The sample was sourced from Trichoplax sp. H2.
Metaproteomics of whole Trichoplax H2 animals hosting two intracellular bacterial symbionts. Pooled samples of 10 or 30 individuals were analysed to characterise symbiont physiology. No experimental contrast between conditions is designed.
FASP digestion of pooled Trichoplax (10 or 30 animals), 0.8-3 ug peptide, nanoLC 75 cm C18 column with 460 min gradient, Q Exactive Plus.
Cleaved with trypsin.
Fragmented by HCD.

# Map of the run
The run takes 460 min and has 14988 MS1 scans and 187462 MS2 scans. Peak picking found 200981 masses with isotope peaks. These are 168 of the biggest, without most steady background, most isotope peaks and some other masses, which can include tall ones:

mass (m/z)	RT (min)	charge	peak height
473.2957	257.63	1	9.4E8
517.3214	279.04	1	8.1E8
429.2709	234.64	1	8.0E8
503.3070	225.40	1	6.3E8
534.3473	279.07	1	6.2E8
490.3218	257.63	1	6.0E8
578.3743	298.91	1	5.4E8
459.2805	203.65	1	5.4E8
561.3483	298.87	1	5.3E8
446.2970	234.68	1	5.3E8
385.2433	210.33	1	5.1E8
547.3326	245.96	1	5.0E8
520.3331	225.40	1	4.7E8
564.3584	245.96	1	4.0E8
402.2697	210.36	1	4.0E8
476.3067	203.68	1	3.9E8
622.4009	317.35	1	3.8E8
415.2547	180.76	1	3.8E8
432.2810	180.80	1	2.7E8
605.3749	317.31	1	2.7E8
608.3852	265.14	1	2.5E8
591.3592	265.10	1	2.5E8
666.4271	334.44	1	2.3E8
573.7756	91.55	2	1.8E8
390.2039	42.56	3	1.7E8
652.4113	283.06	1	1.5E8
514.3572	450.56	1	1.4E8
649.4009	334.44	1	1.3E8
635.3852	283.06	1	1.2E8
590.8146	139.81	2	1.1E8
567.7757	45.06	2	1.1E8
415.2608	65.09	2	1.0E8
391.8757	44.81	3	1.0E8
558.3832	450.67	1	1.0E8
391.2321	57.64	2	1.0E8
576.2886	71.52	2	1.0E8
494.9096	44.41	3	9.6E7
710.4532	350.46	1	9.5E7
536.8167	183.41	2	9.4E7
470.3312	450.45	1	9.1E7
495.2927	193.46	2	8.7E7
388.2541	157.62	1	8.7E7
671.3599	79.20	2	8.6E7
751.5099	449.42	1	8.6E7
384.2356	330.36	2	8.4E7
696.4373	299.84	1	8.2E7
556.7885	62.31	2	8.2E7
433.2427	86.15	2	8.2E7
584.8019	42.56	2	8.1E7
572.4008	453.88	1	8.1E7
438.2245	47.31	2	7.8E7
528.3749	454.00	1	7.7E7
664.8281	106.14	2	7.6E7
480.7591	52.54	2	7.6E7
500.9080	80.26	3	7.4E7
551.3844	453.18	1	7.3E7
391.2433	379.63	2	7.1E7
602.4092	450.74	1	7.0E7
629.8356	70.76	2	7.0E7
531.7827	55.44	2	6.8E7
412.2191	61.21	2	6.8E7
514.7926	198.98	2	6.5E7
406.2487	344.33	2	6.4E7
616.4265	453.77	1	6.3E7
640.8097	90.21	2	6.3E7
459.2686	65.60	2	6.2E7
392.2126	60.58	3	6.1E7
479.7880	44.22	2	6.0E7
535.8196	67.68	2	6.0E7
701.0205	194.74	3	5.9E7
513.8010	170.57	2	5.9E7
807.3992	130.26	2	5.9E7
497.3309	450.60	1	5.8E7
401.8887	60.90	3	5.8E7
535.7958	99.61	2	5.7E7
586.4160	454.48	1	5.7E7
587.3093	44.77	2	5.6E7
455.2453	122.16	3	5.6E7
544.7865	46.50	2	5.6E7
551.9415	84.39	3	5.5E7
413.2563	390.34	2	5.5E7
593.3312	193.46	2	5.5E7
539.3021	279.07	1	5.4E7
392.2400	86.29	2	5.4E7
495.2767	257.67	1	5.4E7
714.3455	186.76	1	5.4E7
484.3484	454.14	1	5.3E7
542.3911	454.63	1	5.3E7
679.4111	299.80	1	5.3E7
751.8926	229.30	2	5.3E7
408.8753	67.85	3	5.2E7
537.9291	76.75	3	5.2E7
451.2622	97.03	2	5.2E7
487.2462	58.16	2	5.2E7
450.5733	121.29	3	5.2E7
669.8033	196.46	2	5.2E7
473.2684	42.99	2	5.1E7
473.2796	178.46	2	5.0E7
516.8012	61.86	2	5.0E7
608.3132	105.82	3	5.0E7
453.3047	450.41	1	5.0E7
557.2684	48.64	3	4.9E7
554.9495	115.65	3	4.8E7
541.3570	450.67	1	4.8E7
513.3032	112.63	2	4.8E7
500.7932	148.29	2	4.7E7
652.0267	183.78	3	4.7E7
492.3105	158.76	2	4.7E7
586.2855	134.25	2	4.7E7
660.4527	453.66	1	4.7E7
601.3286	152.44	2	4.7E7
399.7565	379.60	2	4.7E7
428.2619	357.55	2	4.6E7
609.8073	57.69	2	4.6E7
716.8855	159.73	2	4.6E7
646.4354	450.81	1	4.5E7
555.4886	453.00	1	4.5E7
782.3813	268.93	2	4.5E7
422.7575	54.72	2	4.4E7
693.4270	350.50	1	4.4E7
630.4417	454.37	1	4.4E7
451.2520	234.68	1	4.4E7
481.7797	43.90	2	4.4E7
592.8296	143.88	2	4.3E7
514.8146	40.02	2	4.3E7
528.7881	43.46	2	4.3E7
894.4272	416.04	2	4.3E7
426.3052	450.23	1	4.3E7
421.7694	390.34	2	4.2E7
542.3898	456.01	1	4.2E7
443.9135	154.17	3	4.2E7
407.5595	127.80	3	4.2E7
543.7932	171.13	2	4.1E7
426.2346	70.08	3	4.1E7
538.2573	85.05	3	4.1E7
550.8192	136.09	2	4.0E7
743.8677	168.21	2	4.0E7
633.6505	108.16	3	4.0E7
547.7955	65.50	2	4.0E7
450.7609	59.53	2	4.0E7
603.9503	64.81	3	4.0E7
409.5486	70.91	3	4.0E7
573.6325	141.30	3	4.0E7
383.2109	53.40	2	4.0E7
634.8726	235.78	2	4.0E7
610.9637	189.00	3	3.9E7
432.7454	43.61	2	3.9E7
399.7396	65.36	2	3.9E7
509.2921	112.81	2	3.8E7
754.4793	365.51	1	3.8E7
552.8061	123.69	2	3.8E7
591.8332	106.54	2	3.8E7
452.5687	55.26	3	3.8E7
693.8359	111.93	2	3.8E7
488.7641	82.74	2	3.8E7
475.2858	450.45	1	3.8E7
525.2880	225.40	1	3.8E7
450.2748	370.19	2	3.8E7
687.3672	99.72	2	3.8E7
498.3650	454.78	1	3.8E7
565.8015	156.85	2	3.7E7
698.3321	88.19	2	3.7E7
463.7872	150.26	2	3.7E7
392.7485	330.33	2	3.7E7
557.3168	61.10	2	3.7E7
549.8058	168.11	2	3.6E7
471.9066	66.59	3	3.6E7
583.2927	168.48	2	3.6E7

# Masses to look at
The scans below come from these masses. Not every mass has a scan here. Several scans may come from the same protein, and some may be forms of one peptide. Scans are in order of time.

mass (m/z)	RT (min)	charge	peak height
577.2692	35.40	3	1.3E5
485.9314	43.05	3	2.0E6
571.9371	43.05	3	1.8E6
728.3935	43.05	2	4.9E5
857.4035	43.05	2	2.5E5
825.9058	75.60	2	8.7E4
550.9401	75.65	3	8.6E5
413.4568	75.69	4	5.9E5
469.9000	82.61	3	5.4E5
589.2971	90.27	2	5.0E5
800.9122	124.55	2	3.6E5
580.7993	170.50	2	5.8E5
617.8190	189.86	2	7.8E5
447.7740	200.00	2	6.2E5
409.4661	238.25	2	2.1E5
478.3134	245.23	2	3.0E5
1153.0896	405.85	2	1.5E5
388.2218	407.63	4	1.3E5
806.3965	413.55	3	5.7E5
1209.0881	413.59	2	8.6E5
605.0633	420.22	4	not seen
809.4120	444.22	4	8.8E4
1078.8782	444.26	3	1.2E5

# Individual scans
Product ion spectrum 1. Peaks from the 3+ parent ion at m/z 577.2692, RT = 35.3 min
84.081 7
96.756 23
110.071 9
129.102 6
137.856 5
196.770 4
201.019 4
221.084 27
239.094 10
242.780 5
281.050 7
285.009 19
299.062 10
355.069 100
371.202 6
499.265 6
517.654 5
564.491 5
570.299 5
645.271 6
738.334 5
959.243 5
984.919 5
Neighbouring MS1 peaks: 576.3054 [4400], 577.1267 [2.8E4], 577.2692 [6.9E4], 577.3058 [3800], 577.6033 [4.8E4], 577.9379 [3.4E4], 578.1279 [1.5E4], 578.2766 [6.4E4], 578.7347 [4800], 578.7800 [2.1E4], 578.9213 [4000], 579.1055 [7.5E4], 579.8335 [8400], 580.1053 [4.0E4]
Annotation:
* 371.202 = y3+
* 499.265 = y5+
* 570.299 = b5+
* 129.102 = y1-H2O+
* 84.081 = K-NH3 immonium
* 110.071 = H immonium
Proposed sequence: EVQRGDDM(+15.99)VNAGASHK
Assignment confidence: 0.60
Source protein: DUF2452 domain-containing protein (TRIADDRAFT_36122, B3RZE1, Trichoplax adhaerens), if the peptide is right

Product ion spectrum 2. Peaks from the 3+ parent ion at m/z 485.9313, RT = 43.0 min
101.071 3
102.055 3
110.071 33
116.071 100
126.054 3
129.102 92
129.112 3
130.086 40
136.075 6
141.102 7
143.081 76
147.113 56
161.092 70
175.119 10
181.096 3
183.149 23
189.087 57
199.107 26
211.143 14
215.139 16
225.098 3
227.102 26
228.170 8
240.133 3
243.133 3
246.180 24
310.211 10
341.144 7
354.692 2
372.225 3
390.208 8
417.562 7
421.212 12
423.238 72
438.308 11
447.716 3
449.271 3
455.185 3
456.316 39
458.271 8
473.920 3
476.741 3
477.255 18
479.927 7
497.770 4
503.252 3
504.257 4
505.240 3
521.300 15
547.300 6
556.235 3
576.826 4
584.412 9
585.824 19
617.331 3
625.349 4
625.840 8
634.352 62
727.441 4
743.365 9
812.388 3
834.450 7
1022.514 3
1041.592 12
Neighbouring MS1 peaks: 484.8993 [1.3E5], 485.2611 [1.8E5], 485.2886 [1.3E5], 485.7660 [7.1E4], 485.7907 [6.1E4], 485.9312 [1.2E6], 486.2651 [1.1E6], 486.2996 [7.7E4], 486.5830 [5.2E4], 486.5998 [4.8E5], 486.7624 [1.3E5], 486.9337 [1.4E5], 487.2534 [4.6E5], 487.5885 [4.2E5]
Annotation:
* 147.113 = y1+
* 246.180 = y2+
* 456.316 = y4+
* 584.412 = y5+
* 1041.592 = y9+
* 521.300 = y9++
* 585.824 = y10++
* 634.352 = y11++
* 423.238 = y11+++
* 189.087 = b2+
* 129.102 = y1-H2O+
* 130.086 = y1-NH3+
* 228.170 = y2-H2O+
* 438.308 = y4-H2O+
* 576.826 = y10-H2O++
* 625.349 = y11-H2O++
* 625.840 = y11-NH3++
* 161.092 = a2+
* 479.927 = precursor-H2O+++
* 310.211 = internal PIV
* 341.144 = internal PEN
* 455.185 = internal PENN
* 556.235 = internal PENNT
* 101.071 = Q immonium
* 102.055 = E immonium
Proposed sequence: STPENNTQKPIVK
Assignment confidence: 0.99
Source protein: Rhodanese domain-containing protein (TRIADDRAFT_55455, B3RUY2, Trichoplax adhaerens)

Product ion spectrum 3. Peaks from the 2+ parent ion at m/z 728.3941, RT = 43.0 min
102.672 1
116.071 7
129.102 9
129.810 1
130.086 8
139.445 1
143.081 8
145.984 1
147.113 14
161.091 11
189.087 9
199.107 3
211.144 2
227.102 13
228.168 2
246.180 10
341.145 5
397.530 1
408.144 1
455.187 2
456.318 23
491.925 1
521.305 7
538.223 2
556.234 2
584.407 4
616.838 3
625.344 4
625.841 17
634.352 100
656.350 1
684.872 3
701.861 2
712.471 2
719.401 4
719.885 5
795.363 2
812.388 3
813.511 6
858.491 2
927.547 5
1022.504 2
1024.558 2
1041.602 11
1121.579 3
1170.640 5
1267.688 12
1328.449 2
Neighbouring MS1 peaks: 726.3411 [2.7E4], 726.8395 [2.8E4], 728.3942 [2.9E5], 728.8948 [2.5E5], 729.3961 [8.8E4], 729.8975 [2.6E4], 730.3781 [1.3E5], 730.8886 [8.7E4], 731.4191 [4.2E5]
The same neutral mass as scan 2, at another charge and at about the same time. The peaks in common include scan 2's b2+, y1+, y2+, y4+, y5+, y9+, y9++ and y11++.
Annotation:
* 147.113 = y1+
* 246.180 = y2+
* 456.318 = y4+
* 584.407 = y5+
* 712.471 = y6+
* 813.511 = y7+
* 927.547 = y8+
* 1041.602 = y9+
* 521.305 = y9++
* 1170.640 = y10+
* 1267.688 = y11+
* 634.352 = y11++
* 684.872 = y12++
* 189.087 = b2+
* 129.102 = y1-H2O+
* 130.086 = y1-NH3+
* 228.168 = y2-H2O+
* 625.344 = y11-H2O++
* 625.841 = y11-NH3++
* 161.091 = a2+
* 719.401 = precursor-H2O++
* 719.885 = precursor-NH3++
* 199.107 = internal TP
* 211.144 = internal PI
* 227.102 = internal PE
* 341.145 = internal PEN
* 455.187 = internal PENN
* 556.234 = internal PENNT
Proposed sequence: STPENNTQKPIVK
Assignment confidence: 0.99
Source protein: Rhodanese domain-containing protein (TRIADDRAFT_55455, B3RUY2, Trichoplax adhaerens)

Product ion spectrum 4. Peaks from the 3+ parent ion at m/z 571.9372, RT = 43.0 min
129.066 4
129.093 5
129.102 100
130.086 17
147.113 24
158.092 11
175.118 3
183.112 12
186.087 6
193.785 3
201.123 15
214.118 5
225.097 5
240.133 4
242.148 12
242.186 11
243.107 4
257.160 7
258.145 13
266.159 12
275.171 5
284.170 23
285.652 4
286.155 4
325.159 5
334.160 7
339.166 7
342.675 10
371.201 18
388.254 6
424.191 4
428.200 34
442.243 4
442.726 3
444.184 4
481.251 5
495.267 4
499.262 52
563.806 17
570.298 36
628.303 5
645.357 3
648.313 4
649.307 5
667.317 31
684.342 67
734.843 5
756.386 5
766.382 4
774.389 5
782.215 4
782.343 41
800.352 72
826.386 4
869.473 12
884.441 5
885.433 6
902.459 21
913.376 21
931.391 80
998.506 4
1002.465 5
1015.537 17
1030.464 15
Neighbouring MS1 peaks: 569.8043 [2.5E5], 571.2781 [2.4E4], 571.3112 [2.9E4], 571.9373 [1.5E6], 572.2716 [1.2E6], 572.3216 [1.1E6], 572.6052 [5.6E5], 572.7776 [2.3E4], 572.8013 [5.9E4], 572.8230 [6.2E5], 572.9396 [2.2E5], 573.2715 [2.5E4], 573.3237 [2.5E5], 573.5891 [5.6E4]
Annotation:
* 147.113 = y1+
* 284.170 = y2+
* 371.201 = y3+
* 442.243 = y4+
* 499.262 = y5+
* 684.342 = y7+
* 342.675 = y7++
* 570.298 = b5+
* 285.652 = b5++
* 800.352 = b7+
* 931.391 = b8+
* 1030.464 = b9+
* 129.102 = y1-H2O+
* 130.086 = y1-NH3+
* 266.159 = y2-H2O+
* 481.251 = y5-H2O+
* 766.382 = y8-NH3+
* 339.166 = b3-H2O+
* 495.267 = b4-H2O+
* 667.317 = b6-H2O+
* 334.160 = b6-H2O++
* 782.343 = b7-H2O+
* 913.376 = b8-H2O+
* 201.123 = a2+
* 1002.465 = a9+
* 129.066 = internal AG
* 158.092 = internal NA-CO
* 186.087 = internal NA
* 214.118 = internal VN
* 225.097 = internal SH
* 243.107 = internal NAG
* 444.184 = internal RGDD
Proposed sequence: EVQRGDDMVNAGASHK
Assignment confidence: 0.99
Source protein: DUF2452 domain-containing protein (TRIADDRAFT_36122, B3RZE1, Trichoplax adhaerens)

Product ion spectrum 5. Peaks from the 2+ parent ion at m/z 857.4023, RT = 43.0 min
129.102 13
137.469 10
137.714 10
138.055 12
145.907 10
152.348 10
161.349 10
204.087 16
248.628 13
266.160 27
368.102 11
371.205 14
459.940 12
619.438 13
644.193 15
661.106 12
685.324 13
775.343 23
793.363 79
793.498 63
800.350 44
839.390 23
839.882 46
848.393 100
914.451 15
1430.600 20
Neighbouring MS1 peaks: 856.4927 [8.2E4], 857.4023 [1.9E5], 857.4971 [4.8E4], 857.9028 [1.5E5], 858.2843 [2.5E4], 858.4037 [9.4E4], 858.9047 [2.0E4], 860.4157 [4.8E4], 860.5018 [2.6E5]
Annotation:
* 371.205 = y3+
* 914.451 = y9+
* 685.324 = b6+
* 800.350 = b7+
* 129.102 = y1-H2O+
* 266.160 = y2-H2O+
* 775.343 = b15-H2O++
* 848.393 = precursor-H2O++
Proposed sequence: EVQRGDDMVNAGASHK
Assignment confidence: 0.60
Source protein: DUF2452 domain-containing protein (TRIADDRAFT_36122, B3RZE1, Trichoplax adhaerens), if the peptide is right

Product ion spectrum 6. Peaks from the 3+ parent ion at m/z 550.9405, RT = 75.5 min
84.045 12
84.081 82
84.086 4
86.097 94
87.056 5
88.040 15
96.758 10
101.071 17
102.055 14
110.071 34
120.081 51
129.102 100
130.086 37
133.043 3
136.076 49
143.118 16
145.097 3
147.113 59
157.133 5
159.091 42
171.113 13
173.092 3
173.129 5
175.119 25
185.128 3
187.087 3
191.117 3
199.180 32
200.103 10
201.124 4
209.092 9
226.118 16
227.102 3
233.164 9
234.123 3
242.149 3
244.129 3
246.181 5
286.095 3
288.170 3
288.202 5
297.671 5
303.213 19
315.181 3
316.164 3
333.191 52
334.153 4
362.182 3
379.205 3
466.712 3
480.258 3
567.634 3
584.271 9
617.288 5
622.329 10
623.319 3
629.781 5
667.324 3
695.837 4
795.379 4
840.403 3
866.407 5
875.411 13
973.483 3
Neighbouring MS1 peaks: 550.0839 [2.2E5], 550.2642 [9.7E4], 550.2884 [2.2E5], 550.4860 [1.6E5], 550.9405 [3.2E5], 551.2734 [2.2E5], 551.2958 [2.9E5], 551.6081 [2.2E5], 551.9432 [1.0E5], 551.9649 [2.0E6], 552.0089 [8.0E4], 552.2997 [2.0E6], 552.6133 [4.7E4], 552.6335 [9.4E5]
Annotation:
* 147.113 = y1+
* 246.181 = y2+
* 667.324 = y5+
* 795.379 = y6+
* 866.407 = y7+
* 244.129 = b2+
* 622.329 = b5+
* 629.781 = b10++
* 129.102 = y1-H2O+
* 130.086 = y1-NH3+
* 695.837 = y11-NH3++
* 226.118 = b2-H2O+
* 227.102 = b2-NH3+
* 88.040 = a1+
* 200.103 = internal AQ
* 242.149 = internal QL
* 379.205 = internal QLH
* 84.045 = Q-NH3 immonium
* 84.081 = K-NH3 immonium
* 86.097 = L/I immonium
* 87.056 = N immonium
* 101.071 = Q immonium
* 110.071 = H immonium
* 120.081 = F immonium
* 133.043 = C(cam) immonium
* 136.076 = Y immonium
Proposed sequence: DKQLHYAQC(+57.02)NFVK
Assignment confidence: 0.99
Source protein: DUF2452 domain-containing protein (TRIADDRAFT_36122, B3RZE1, Trichoplax adhaerens)

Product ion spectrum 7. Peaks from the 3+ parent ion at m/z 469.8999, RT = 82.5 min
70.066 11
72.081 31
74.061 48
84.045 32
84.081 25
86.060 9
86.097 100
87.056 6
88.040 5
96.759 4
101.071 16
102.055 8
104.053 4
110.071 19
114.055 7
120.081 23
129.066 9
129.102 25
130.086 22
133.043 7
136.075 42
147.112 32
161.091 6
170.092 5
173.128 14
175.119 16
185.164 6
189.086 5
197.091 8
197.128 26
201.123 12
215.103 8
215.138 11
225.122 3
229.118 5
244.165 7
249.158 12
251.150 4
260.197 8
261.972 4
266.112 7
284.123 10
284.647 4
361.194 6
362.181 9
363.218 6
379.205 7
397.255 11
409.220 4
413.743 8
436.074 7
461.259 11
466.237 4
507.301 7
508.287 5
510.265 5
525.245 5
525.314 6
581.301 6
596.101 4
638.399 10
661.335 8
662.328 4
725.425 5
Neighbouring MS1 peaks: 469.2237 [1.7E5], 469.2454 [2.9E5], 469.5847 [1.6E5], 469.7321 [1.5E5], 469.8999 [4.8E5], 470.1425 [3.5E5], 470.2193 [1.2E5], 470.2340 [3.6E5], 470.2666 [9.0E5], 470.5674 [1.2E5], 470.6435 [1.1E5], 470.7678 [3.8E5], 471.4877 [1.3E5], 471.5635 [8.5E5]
Annotation:
* 147.112 = y1+
* 74.061 = y1++
* 197.128 = y3++
* 507.301 = y4+
* 379.205 = b3+
* 129.102 = y1-H2O+
* 130.086 = y1-NH3+
* 225.122 = b2-NH3+
* 361.194 = b3-H2O+
* 362.181 = b3-NH3+
* 525.245 = b4-NH3+
* 101.071 = a1+
* 251.150 = internal LH
* 72.081 = V immonium
* 84.045 = Q-NH3 immonium
* 84.081 = K-NH3 immonium
* 86.097 = L/I immonium
* 87.056 = N immonium
* 110.071 = H immonium
* 120.081 = F immonium
* 133.043 = C(cam) immonium
* 136.075 = Y immonium
Proposed sequence: QLHYAQC(+57.02)NFVK
Assignment confidence: 0.90
Source protein: DUF2452 domain-containing protein (TRIADDRAFT_36122, B3RZE1, Trichoplax adhaerens)

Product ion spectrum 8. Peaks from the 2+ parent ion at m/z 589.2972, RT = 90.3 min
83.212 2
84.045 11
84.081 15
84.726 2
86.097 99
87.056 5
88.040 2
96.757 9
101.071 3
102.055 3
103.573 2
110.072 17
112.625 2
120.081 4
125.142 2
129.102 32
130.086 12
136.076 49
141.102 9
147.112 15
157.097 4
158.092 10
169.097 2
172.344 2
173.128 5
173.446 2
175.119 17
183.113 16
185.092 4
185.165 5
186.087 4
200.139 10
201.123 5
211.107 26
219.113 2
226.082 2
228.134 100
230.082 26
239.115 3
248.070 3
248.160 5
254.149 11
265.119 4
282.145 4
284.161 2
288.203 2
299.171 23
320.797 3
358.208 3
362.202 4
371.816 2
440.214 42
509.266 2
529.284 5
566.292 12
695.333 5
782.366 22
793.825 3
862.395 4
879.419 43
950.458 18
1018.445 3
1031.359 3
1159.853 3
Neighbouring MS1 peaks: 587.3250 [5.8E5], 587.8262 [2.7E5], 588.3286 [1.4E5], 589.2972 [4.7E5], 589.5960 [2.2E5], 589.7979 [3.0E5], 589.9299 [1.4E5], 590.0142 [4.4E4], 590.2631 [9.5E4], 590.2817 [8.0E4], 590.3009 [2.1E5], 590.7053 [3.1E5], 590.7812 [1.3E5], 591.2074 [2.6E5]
Annotation:
* 147.112 = y1+
* 248.160 = y2+
* 362.202 = y3+
* 509.266 = y4+
* 566.292 = y5+
* 695.333 = y6+
* 782.366 = y7+
* 879.419 = y8+
* 440.214 = y8++
* 950.458 = y9+
* 228.134 = b2+
* 299.171 = b3+
* 129.102 = y1-H2O+
* 130.086 = y1-NH3+
* 862.395 = y8-NH3+
* 211.107 = b2-NH3+
* 282.145 = b3-NH3+
* 200.139 = a2+
* 141.102 = internal AP-CO
* 157.097 = internal PS-CO
* 158.092 = internal NA-CO
* 169.097 = internal AP
* 185.092 = internal PS
* 186.087 = internal NA
* 84.045 = E-H2O immonium
* 84.081 = K-NH3 immonium
* 86.097 = L/I immonium
* 87.056 = N immonium
* 102.055 = E immonium
* 120.081 = F immonium
Proposed sequence: LNAPSEGFNTK
Assignment confidence: 0.99
Source protein: Uncharacterized protein (TRIADDRAFT_60914, B3S9H9, Trichoplax adhaerens)

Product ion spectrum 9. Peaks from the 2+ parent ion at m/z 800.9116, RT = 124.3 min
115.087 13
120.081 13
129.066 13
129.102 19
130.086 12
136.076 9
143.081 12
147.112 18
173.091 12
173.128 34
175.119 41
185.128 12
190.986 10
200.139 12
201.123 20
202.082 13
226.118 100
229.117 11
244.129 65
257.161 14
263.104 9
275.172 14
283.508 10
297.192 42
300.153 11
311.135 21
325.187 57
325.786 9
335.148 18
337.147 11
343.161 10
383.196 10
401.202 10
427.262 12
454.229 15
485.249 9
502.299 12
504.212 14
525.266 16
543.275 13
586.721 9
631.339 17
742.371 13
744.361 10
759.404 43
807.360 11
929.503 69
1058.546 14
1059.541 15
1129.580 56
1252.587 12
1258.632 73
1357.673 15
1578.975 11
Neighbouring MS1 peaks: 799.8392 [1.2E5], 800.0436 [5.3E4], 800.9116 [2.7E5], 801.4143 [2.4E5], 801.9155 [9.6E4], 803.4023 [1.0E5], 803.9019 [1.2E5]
Annotation:
* 147.112 = y1+
* 275.172 = y2+
* 502.299 = y4+
* 631.339 = y5+
* 759.404 = y6+
* 929.503 = y8+
* 1058.546 = y9+
* 1129.580 = y10+
* 1258.632 = y11+
* 1357.673 = y12+
* 143.081 = b2+
* 244.129 = b3+
* 543.275 = b6+
* 129.102 = y1-H2O+
* 130.086 = y1-NH3+
* 257.161 = y2-H2O+
* 742.371 = y6-NH3+
* 226.118 = b3-H2O+
* 325.187 = b4-H2O+
* 454.229 = b5-H2O+
* 525.266 = b6-H2O+
* 115.087 = a2+
* 173.091 = internal AT
* 173.128 = internal TV-CO
* 201.123 = internal TV
* 229.117 = internal VE
* 300.153 = internal VEA
* 401.202 = internal ATVE
* 1059.541 = y9+ M+1
Proposed sequence: AATVEAEGIQENLQK
Assignment confidence: 0.99
Source protein: Rho-GAP domain-containing protein (TRIADDRAFT_59414, B3S504, Trichoplax adhaerens)

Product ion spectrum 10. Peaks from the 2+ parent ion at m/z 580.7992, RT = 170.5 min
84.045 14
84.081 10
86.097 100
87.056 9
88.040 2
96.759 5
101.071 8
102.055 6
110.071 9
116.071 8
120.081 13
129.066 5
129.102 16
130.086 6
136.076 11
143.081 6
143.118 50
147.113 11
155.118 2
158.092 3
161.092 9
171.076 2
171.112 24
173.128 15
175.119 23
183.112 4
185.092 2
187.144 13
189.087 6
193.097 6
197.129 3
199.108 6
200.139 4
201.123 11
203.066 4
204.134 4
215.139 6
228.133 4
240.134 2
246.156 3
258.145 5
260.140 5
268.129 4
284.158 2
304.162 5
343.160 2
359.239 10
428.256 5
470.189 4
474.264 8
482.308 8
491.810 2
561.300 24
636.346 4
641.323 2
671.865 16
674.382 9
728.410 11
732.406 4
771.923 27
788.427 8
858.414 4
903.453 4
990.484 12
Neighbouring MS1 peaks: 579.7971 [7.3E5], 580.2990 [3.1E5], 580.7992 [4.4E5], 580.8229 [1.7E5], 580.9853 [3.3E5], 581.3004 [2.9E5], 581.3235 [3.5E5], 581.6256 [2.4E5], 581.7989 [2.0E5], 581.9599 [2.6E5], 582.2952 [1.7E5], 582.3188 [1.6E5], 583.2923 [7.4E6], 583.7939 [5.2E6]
Annotation:
* 175.119 = y1+
* 246.156 = y2+
* 359.239 = y3+
* 474.264 = y4+
* 561.300 = y5+
* 674.382 = y6+
* 788.427 = y7+
* 903.453 = y8+
* 990.484 = y9+
* 171.112 = b2+
* 258.145 = b3+
* 158.092 = y1-NH3+
* 240.134 = b3-H2O+
* 470.189 = b5-NH3+
* 143.118 = a2+
* 173.128 = internal LS-CO
* 183.112 = internal LS-H2O
* 200.139 = internal NL-CO
* 201.123 = internal LS
* 203.066 = internal SD
* 228.133 = internal NL
* 343.160 = internal DNL
* 86.097 = L/I immonium
* 87.056 = N immonium
* 88.040 = D immonium
Proposed sequence: GLSDNLSDLAR
Assignment confidence: 0.99
Source protein: Uncharacterized protein (TRIADDRAFT_60914, B3S9H9, Trichoplax adhaerens)

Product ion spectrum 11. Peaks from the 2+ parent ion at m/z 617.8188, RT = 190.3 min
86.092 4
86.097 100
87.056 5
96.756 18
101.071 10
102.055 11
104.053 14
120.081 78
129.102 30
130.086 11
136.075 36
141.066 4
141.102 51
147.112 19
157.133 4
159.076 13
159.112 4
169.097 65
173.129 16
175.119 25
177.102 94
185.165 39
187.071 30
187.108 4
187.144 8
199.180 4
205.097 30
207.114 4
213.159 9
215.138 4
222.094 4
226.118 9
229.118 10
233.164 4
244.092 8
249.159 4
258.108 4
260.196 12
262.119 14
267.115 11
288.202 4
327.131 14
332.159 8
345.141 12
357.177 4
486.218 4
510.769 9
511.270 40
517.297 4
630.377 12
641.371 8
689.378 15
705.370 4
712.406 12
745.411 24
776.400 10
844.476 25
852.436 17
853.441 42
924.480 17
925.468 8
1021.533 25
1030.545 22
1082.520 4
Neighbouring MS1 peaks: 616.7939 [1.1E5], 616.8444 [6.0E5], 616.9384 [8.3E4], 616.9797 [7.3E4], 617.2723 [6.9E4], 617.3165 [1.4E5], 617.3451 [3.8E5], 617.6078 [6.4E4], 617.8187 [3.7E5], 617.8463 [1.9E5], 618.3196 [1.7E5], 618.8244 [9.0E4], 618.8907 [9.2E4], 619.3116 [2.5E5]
Annotation:
* 147.112 = y1+
* 260.196 = y2+
* 517.297 = y4+
* 630.377 = y5+
* 745.411 = y6+
* 844.476 = y7+
* 1030.545 = y9+
* 205.097 = b2+
* 262.119 = b3+
* 129.102 = y1-H2O+
* 130.086 = y1-NH3+
* 177.102 = a2+
* 357.177 = internal DIQ
* 486.218 = internal DIQE
* 86.097 = L/I immonium
* 101.071 = Q immonium
* 102.055 = E immonium
* 120.081 = F immonium
Proposed sequence: GFGEVDIQEIK
Assignment confidence: 0.99
Source protein: Rhodanese domain-containing protein (TRIADDRAFT_55455, B3RUY2, Trichoplax adhaerens)

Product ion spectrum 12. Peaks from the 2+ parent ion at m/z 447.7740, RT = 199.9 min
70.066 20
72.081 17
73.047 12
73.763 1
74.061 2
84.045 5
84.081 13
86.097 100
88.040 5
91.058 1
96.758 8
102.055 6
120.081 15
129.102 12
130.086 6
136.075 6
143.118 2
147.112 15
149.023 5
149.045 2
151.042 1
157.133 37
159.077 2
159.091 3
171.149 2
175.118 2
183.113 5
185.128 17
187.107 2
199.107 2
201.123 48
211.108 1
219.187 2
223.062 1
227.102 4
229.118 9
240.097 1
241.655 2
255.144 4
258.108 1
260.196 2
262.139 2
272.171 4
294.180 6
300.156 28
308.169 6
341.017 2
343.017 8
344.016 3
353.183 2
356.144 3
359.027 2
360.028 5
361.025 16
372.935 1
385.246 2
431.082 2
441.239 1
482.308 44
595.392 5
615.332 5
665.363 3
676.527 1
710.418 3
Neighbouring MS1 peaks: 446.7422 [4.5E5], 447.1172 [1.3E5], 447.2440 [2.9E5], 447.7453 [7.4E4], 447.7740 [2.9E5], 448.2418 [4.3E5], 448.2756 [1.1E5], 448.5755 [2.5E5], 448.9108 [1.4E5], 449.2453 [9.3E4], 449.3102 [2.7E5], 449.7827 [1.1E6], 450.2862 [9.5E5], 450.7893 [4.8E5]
Annotation:
* 175.118 = y1+
* 272.171 = y2+
* 482.308 = y4+
* 241.655 = y4++
* 595.392 = y5+
* 710.418 = y6+
* 185.128 = b2+
* 300.156 = b3+
* 255.144 = y2-NH3+
* 157.133 = a2+
* 201.123 = internal LD-CO
* 229.118 = internal LD
* 70.066 = P immonium
* 86.097 = L/I immonium
* 88.040 = D immonium
Proposed sequence: ALDIPLPR
Assignment confidence: 0.95
Source protein: Uncharacterized protein (TRIADDRAFT_60914, B3S9H9, Trichoplax adhaerens)

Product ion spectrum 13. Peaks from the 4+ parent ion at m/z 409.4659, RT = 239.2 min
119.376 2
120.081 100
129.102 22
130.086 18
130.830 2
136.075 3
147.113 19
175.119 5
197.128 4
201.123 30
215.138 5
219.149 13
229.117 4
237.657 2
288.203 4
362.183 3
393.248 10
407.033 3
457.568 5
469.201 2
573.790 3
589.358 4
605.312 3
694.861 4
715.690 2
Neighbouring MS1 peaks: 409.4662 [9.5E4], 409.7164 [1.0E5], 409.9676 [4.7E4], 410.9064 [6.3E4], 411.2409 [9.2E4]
Annotation: nothing assigned
Proposed sequence: unknown

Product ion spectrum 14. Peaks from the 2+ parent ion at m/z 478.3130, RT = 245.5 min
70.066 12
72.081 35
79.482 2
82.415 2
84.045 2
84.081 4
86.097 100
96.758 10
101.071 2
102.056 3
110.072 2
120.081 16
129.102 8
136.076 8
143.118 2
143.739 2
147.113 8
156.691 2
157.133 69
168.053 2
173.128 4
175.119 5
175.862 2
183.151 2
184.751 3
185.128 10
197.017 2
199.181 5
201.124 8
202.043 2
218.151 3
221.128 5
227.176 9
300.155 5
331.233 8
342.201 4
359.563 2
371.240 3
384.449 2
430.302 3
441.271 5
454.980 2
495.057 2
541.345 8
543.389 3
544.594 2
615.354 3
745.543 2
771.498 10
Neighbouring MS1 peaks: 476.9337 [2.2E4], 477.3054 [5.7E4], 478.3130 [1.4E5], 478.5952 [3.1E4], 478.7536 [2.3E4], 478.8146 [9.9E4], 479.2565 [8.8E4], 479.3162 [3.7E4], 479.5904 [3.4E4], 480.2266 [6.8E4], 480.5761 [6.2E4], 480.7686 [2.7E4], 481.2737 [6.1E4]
Annotation:
* 147.113 = y1+
* 218.151 = y2+
* 331.233 = y3+
* 430.302 = y4+
* 543.389 = y5+
* 771.498 = y7+
* 185.128 = b2+
* 300.155 = b3+
* 129.102 = y1-H2O+
* 201.124 = y2-NH3+
* 157.133 = a2+
* 199.181 = internal LL-CO
* 227.176 = internal LL
* 342.201 = internal IDL
* 441.271 = internal DLLV
* 72.081 = V immonium
* 84.081 = K-NH3 immonium
* 86.097 = L/I immonium
Proposed sequence: AIDLLVLAK
Assignment confidence: 0.99
Source protein: Uncharacterized protein (TRIADDRAFT_60914, B3S9H9, Trichoplax adhaerens)

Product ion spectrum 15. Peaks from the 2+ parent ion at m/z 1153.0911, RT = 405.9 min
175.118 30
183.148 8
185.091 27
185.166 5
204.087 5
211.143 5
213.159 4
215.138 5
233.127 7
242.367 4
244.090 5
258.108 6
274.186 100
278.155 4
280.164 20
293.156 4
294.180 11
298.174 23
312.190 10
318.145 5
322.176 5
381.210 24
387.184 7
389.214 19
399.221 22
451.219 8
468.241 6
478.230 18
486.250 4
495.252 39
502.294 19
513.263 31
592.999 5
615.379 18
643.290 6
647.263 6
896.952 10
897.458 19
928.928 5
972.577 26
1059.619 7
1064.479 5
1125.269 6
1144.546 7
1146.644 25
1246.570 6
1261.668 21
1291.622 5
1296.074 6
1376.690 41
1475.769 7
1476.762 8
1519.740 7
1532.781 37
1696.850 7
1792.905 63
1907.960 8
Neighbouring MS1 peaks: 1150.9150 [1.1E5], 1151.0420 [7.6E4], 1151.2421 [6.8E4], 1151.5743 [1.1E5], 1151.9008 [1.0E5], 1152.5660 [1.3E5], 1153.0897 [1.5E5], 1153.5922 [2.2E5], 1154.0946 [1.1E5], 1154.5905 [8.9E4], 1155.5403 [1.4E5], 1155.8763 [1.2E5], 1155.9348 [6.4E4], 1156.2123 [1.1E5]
Annotation:
* 175.118 = y1+
* 274.186 = y2+
* 389.214 = y3+
* 502.294 = y4+
* 615.379 = y5+
* 972.577 = y8+
* 1059.619 = y9+
* 1146.644 = y10+
* 1261.668 = y11+
* 1376.690 = y12+
* 1475.769 = y13+
* 1532.781 = y14+
* 1792.905 = y16+
* 896.952 = y16++
* 185.091 = b2+
* 298.174 = b3+
* 399.221 = b4+
* 513.263 = b5+
* 280.164 = b3-H2O+
* 381.210 = b4-H2O+
* 495.252 = b5-H2O+
* 183.148 = internal PI-CO
* 211.143 = internal PI
* 215.138 = internal IT
* 294.180 = internal PIT-H2O
* 312.190 = internal PIT
* 318.145 = internal PYG
* 647.263 = internal PYGVDD
* 897.458 = y16++ M+1
* 1476.762 = y13+ M+1
Proposed sequence: SPITNPYGVDDSSPFLLLDVR
Assignment confidence: 0.99
Source protein: Rhodanese domain-containing protein (TRIADDRAFT_55455, B3RUY2, Trichoplax adhaerens)

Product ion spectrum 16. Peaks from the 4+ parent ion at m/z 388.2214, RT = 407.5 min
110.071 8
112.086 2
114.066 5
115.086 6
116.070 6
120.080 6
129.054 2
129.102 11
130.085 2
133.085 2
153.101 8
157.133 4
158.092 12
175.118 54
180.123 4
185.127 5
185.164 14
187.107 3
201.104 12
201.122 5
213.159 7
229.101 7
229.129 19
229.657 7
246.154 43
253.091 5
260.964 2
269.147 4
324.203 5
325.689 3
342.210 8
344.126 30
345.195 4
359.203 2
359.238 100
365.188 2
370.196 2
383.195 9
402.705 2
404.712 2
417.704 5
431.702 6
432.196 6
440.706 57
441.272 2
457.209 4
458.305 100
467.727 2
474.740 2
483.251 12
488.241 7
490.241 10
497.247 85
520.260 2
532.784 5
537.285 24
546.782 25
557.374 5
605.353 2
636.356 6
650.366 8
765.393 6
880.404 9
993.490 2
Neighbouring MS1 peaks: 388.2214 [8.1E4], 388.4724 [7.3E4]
Annotation:
* 175.118 = y1+
* 246.154 = y2+
* 359.238 = y3+
* 180.123 = y3++
* 458.305 = y4+
* 229.657 = y4++
* 557.374 = y5+
* 537.285 = b4+
* 269.147 = b4++
* 383.195 = b6++
* 880.404 = b7+
* 440.706 = b7++
* 993.490 = b8+
* 497.247 = b8++
* 546.782 = b9++
* 158.092 = y1-NH3+
* 229.129 = y2-NH3+
* 342.210 = y3-NH3+
* 520.260 = b4-NH3+
* 431.702 = b7-H2O++
* 432.196 = b7-NH3++
* 488.241 = b8-H2O++
* 157.133 = internal LA-CO
* 185.127 = internal LA
* 185.164 = internal LV-CO
* 201.104 = internal PM-CO
* 213.159 = internal LV
* 229.101 = internal PM
* 253.091 = internal HD
* 344.126 = internal DPM
* 457.209 = internal PMDL
* 110.071 = H immonium
* 112.086 = R-NH3 immonium
Proposed sequence: KRHDPMDLVVLAR
Assignment confidence: 0.99
Source protein: DUF2452 domain-containing protein (TRIADDRAFT_36122, B3RZE1, Trichoplax adhaerens)

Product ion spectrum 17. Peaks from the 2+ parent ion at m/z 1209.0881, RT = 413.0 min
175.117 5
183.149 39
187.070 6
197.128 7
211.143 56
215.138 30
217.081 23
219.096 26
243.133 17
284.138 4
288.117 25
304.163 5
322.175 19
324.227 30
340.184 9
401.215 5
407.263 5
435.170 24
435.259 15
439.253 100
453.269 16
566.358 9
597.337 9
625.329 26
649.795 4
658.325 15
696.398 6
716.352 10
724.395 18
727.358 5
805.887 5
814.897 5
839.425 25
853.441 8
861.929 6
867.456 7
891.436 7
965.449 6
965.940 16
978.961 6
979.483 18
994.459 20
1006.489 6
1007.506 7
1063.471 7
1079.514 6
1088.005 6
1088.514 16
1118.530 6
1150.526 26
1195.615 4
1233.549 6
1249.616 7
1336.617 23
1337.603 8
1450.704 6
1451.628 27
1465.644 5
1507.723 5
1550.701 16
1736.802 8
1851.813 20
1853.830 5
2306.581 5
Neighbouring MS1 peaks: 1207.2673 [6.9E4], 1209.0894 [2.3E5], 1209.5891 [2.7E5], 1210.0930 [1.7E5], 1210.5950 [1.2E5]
Annotation:
* 219.096 = y2+
* 435.170 = y4+
* 891.436 = y8+
* 1063.471 = y10+
* 1150.526 = y11+
* 1336.617 = y13+
* 1451.628 = y14+
* 1550.701 = y15+
* 1736.802 = y16+
* 1851.813 = y17+
* 1088.005 = y20++
* 243.133 = b2+
* 340.184 = b3+
* 453.269 = b4+
* 566.358 = b5+
* 867.456 = b7+
* 1079.514 = y20-NH3++
* 322.175 = b3-H2O+
* 435.259 = b4-H2O+
* 1249.616 = b11-H2O+
* 215.138 = a2+
* 288.117 = internal TDA
* 324.227 = internal IPL
* 439.253 = internal PLLD
* 625.329 = internal PLLDW
* 724.395 = internal PLLDWV
* 1088.514 = y20++ M+1
Proposed sequence: EIPLLDWVDSVSGDKNTITDAE
Assignment confidence: 0.99
Source protein: DUF2452 domain-containing protein (TRIADDRAFT_36122, B3RZE1, Trichoplax adhaerens)

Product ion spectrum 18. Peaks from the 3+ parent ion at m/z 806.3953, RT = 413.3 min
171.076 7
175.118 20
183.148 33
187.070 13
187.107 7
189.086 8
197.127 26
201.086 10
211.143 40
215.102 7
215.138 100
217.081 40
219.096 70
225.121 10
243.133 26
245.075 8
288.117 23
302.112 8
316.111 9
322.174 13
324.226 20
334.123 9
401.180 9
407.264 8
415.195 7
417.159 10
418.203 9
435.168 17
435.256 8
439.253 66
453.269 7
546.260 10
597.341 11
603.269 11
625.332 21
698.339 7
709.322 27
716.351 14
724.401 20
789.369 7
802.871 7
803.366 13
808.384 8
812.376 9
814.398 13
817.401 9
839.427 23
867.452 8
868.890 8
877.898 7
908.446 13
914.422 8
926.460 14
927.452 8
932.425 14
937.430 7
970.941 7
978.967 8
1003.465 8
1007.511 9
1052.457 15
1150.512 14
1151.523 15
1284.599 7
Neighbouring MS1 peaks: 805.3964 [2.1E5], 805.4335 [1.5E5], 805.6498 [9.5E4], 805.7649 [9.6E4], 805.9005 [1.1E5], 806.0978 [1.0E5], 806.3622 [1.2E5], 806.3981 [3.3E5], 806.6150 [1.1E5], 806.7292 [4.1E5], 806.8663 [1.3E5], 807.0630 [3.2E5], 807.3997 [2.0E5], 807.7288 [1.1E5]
The same neutral mass as scan 17, at another charge and at about the same time. Shared peaks include that scan's b2+, b4+, b7+, y2+, y4+ and y11+.
Annotation:
* 219.096 = y2+
* 334.123 = y3+
* 435.168 = y4+
* 1150.512 = y11+
* 868.890 = y16++
* 243.133 = b2+
* 453.269 = b4+
* 867.452 = b7+
* 201.086 = y2-H2O+
* 316.111 = y3-H2O+
* 417.159 = y4-H2O+
* 225.121 = b2-H2O+
* 322.174 = b3-H2O+
* 435.256 = b4-H2O+
* 926.460 = b17-H2O++
* 215.138 = a2+
* 288.117 = internal TDA
* 324.226 = internal IPL
* 401.180 = internal DWV
* 415.195 = internal LDW
* 439.253 = internal PLLD
* 625.332 = internal PLLDW
* 724.401 = internal PLLDWV
* 1151.523 = y11+ M+1
Proposed sequence: EIPLLDWVDSVSGDKNTITDAE
Assignment confidence: 0.90
Source protein: DUF2452 domain-containing protein (TRIADDRAFT_36122, B3RZE1, Trichoplax adhaerens)

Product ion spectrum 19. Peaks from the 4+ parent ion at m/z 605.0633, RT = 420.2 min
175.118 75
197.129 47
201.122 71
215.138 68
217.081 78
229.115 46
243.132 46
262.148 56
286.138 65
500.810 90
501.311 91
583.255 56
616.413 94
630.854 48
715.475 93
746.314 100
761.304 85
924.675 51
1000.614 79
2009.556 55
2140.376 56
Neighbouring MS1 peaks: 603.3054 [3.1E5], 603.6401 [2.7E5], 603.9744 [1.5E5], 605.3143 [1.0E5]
Annotation:
* 175.118 = y1+
* 616.413 = y5+
* 715.475 = y6+
* 1000.614 = y9+
* 500.810 = y9++
* 761.304 = b7+
* 286.138 = internal VGE
* 501.311 = y9++ M+1
Proposed sequence: KSNNDDSIEEWVGEVVSILKR
Assignment confidence: 0.90
Source protein: Rho-GAP domain-containing protein (TRIADDRAFT_59414, B3S504, Trichoplax adhaerens)

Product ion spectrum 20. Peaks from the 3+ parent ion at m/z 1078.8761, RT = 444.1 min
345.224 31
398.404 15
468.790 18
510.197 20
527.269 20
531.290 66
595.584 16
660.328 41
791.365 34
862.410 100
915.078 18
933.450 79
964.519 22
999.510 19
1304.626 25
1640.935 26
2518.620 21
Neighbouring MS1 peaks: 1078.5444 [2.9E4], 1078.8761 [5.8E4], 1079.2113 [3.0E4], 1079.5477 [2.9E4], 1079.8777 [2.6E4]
Annotation:
* 345.224 = y3+
* 531.290 = y5+
* 660.328 = y6+
* 791.365 = y7+
* 862.410 = y8+
* 933.450 = y9+
* 1304.626 = y12+
* 510.197 = b4+
Proposed sequence: C(+57.02)TTFVQLLLQVADLAQQEEIAAMEADAVR picked at isotope +1
Assignment confidence: 0.80
Source protein: Rhodanese domain-containing protein (TRIADDRAFT_55455, B3RUY2, Trichoplax adhaerens), if the peptide is right

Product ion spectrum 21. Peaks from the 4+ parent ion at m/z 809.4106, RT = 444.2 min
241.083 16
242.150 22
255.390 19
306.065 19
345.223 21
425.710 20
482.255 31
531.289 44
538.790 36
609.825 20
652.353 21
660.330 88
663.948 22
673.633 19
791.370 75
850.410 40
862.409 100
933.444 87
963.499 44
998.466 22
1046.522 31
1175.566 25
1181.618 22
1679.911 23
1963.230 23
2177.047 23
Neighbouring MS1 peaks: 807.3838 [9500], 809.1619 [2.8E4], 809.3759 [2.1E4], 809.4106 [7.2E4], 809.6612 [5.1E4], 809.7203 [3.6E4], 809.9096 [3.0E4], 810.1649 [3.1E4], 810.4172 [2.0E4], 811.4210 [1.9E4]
Annotation:
* 345.223 = y3+
* 531.289 = y5+
* 660.330 = y6+
* 791.370 = y7+
* 862.409 = y8+
* 933.444 = y9+
* 1046.522 = y10+
* 1175.566 = y11+
* 850.410 = b7+
* 963.499 = b8+
* 242.150 = internal QL
Proposed sequence: C(+57.02)TTFVQLLLQVADLAQQEEIAAMEADAVR picked at isotope +1
Assignment confidence: 0.90
Source protein: Rhodanese domain-containing protein (TRIADDRAFT_55455, B3RUY2, Trichoplax adhaerens)

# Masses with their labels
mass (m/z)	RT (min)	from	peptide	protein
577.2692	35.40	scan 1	EVQRGDDM(+15.99)VNAGASHK (uncertain)	DUF2452 domain-containing protein (B3RZE1), if the peptide is right
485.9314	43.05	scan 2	STPENNTQKPIVK	Rhodanese domain-containing protein (B3RUY2)
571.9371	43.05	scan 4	EVQRGDDMVNAGASHK	DUF2452 domain-containing protein (B3RZE1)
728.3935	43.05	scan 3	STPENNTQKPIVK	Rhodanese domain-containing protein (B3RUY2)
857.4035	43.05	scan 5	EVQRGDDMVNAGASHK (uncertain)	DUF2452 domain-containing protein (B3RZE1), if the peptide is right
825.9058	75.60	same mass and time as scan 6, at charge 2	DKQLHYAQC(+57.02)NFVK	DUF2452 domain-containing protein (B3RZE1)
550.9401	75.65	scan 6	DKQLHYAQC(+57.02)NFVK	DUF2452 domain-containing protein (B3RZE1)
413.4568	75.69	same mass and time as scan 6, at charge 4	DKQLHYAQC(+57.02)NFVK	DUF2452 domain-containing protein (B3RZE1)
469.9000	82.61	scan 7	QLHYAQC(+57.02)NFVK	DUF2452 domain-containing protein (B3RZE1)
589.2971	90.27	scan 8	LNAPSEGFNTK	Uncharacterized protein (B3S9H9)
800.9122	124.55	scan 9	AATVEAEGIQENLQK	Rho-GAP domain-containing protein (B3S504)
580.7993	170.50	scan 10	GLSDNLSDLAR	Uncharacterized protein (B3S9H9)
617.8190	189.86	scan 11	GFGEVDIQEIK	Rhodanese domain-containing protein (B3RUY2)
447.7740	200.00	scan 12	ALDIPLPR	Uncharacterized protein (B3S9H9)
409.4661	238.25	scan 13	no label	-
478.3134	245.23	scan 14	AIDLLVLAK	Uncharacterized protein (B3S9H9)
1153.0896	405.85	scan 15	SPITNPYGVDDSSPFLLLDVR	Rhodanese domain-containing protein (B3RUY2)
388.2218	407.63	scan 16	KRHDPMDLVVLAR	DUF2452 domain-containing protein (B3RZE1)
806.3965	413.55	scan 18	EIPLLDWVDSVSGDKNTITDAE	DUF2452 domain-containing protein (B3RZE1)
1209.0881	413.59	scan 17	EIPLLDWVDSVSGDKNTITDAE	DUF2452 domain-containing protein (B3RZE1)
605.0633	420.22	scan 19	KSNNDDSIEEWVGEVVSILKR	Rho-GAP domain-containing protein (B3S504)
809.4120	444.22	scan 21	C(+57.02)TTFVQLLLQVADLAQQEEIAAMEADAVR picked at isotope +1	Rhodanese domain-containing protein (B3RUY2)
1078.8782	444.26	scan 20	C(+57.02)TTFVQLLLQVADLAQQEEIAAMEADAVR picked at isotope +1 (uncertain)	Rhodanese domain-containing protein (B3RUY2), if the peptide is right

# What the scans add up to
- Scans 2, 3, 11, 15 and 21: 4 peptides of Rhodanese domain-containing protein (TRIADDRAFT_55455, B3RUY2, Trichoplax adhaerens). These scans cover residues 60-88 and 124-168 of its 283 residues. Scan 20 may belong here too.
- Scans 4, 6, 7, 16, 17 and 18: 5 peptides of DUF2452 domain-containing protein (TRIADDRAFT_36122, B3RZE1, Trichoplax adhaerens). These scans cover residues 9-37, 62-74 and 145-166 of its 166 residues. Scans 1 and 5 may belong here too.
- Scans 8, 10, 12 and 14: 4 peptides of Uncharacterized protein (TRIADDRAFT_60914, B3S9H9, Trichoplax adhaerens). These scans cover residues 9-19, 164-174, 1128-1136 and 1410-1417 of its 1452 residues.
- Scans 9 and 19: 2 peptides of Rho-GAP domain-containing protein (TRIADDRAFT_59414, B3S504, Trichoplax adhaerens). These scans cover residues 68-88 and 363-377 of its 1182 residues.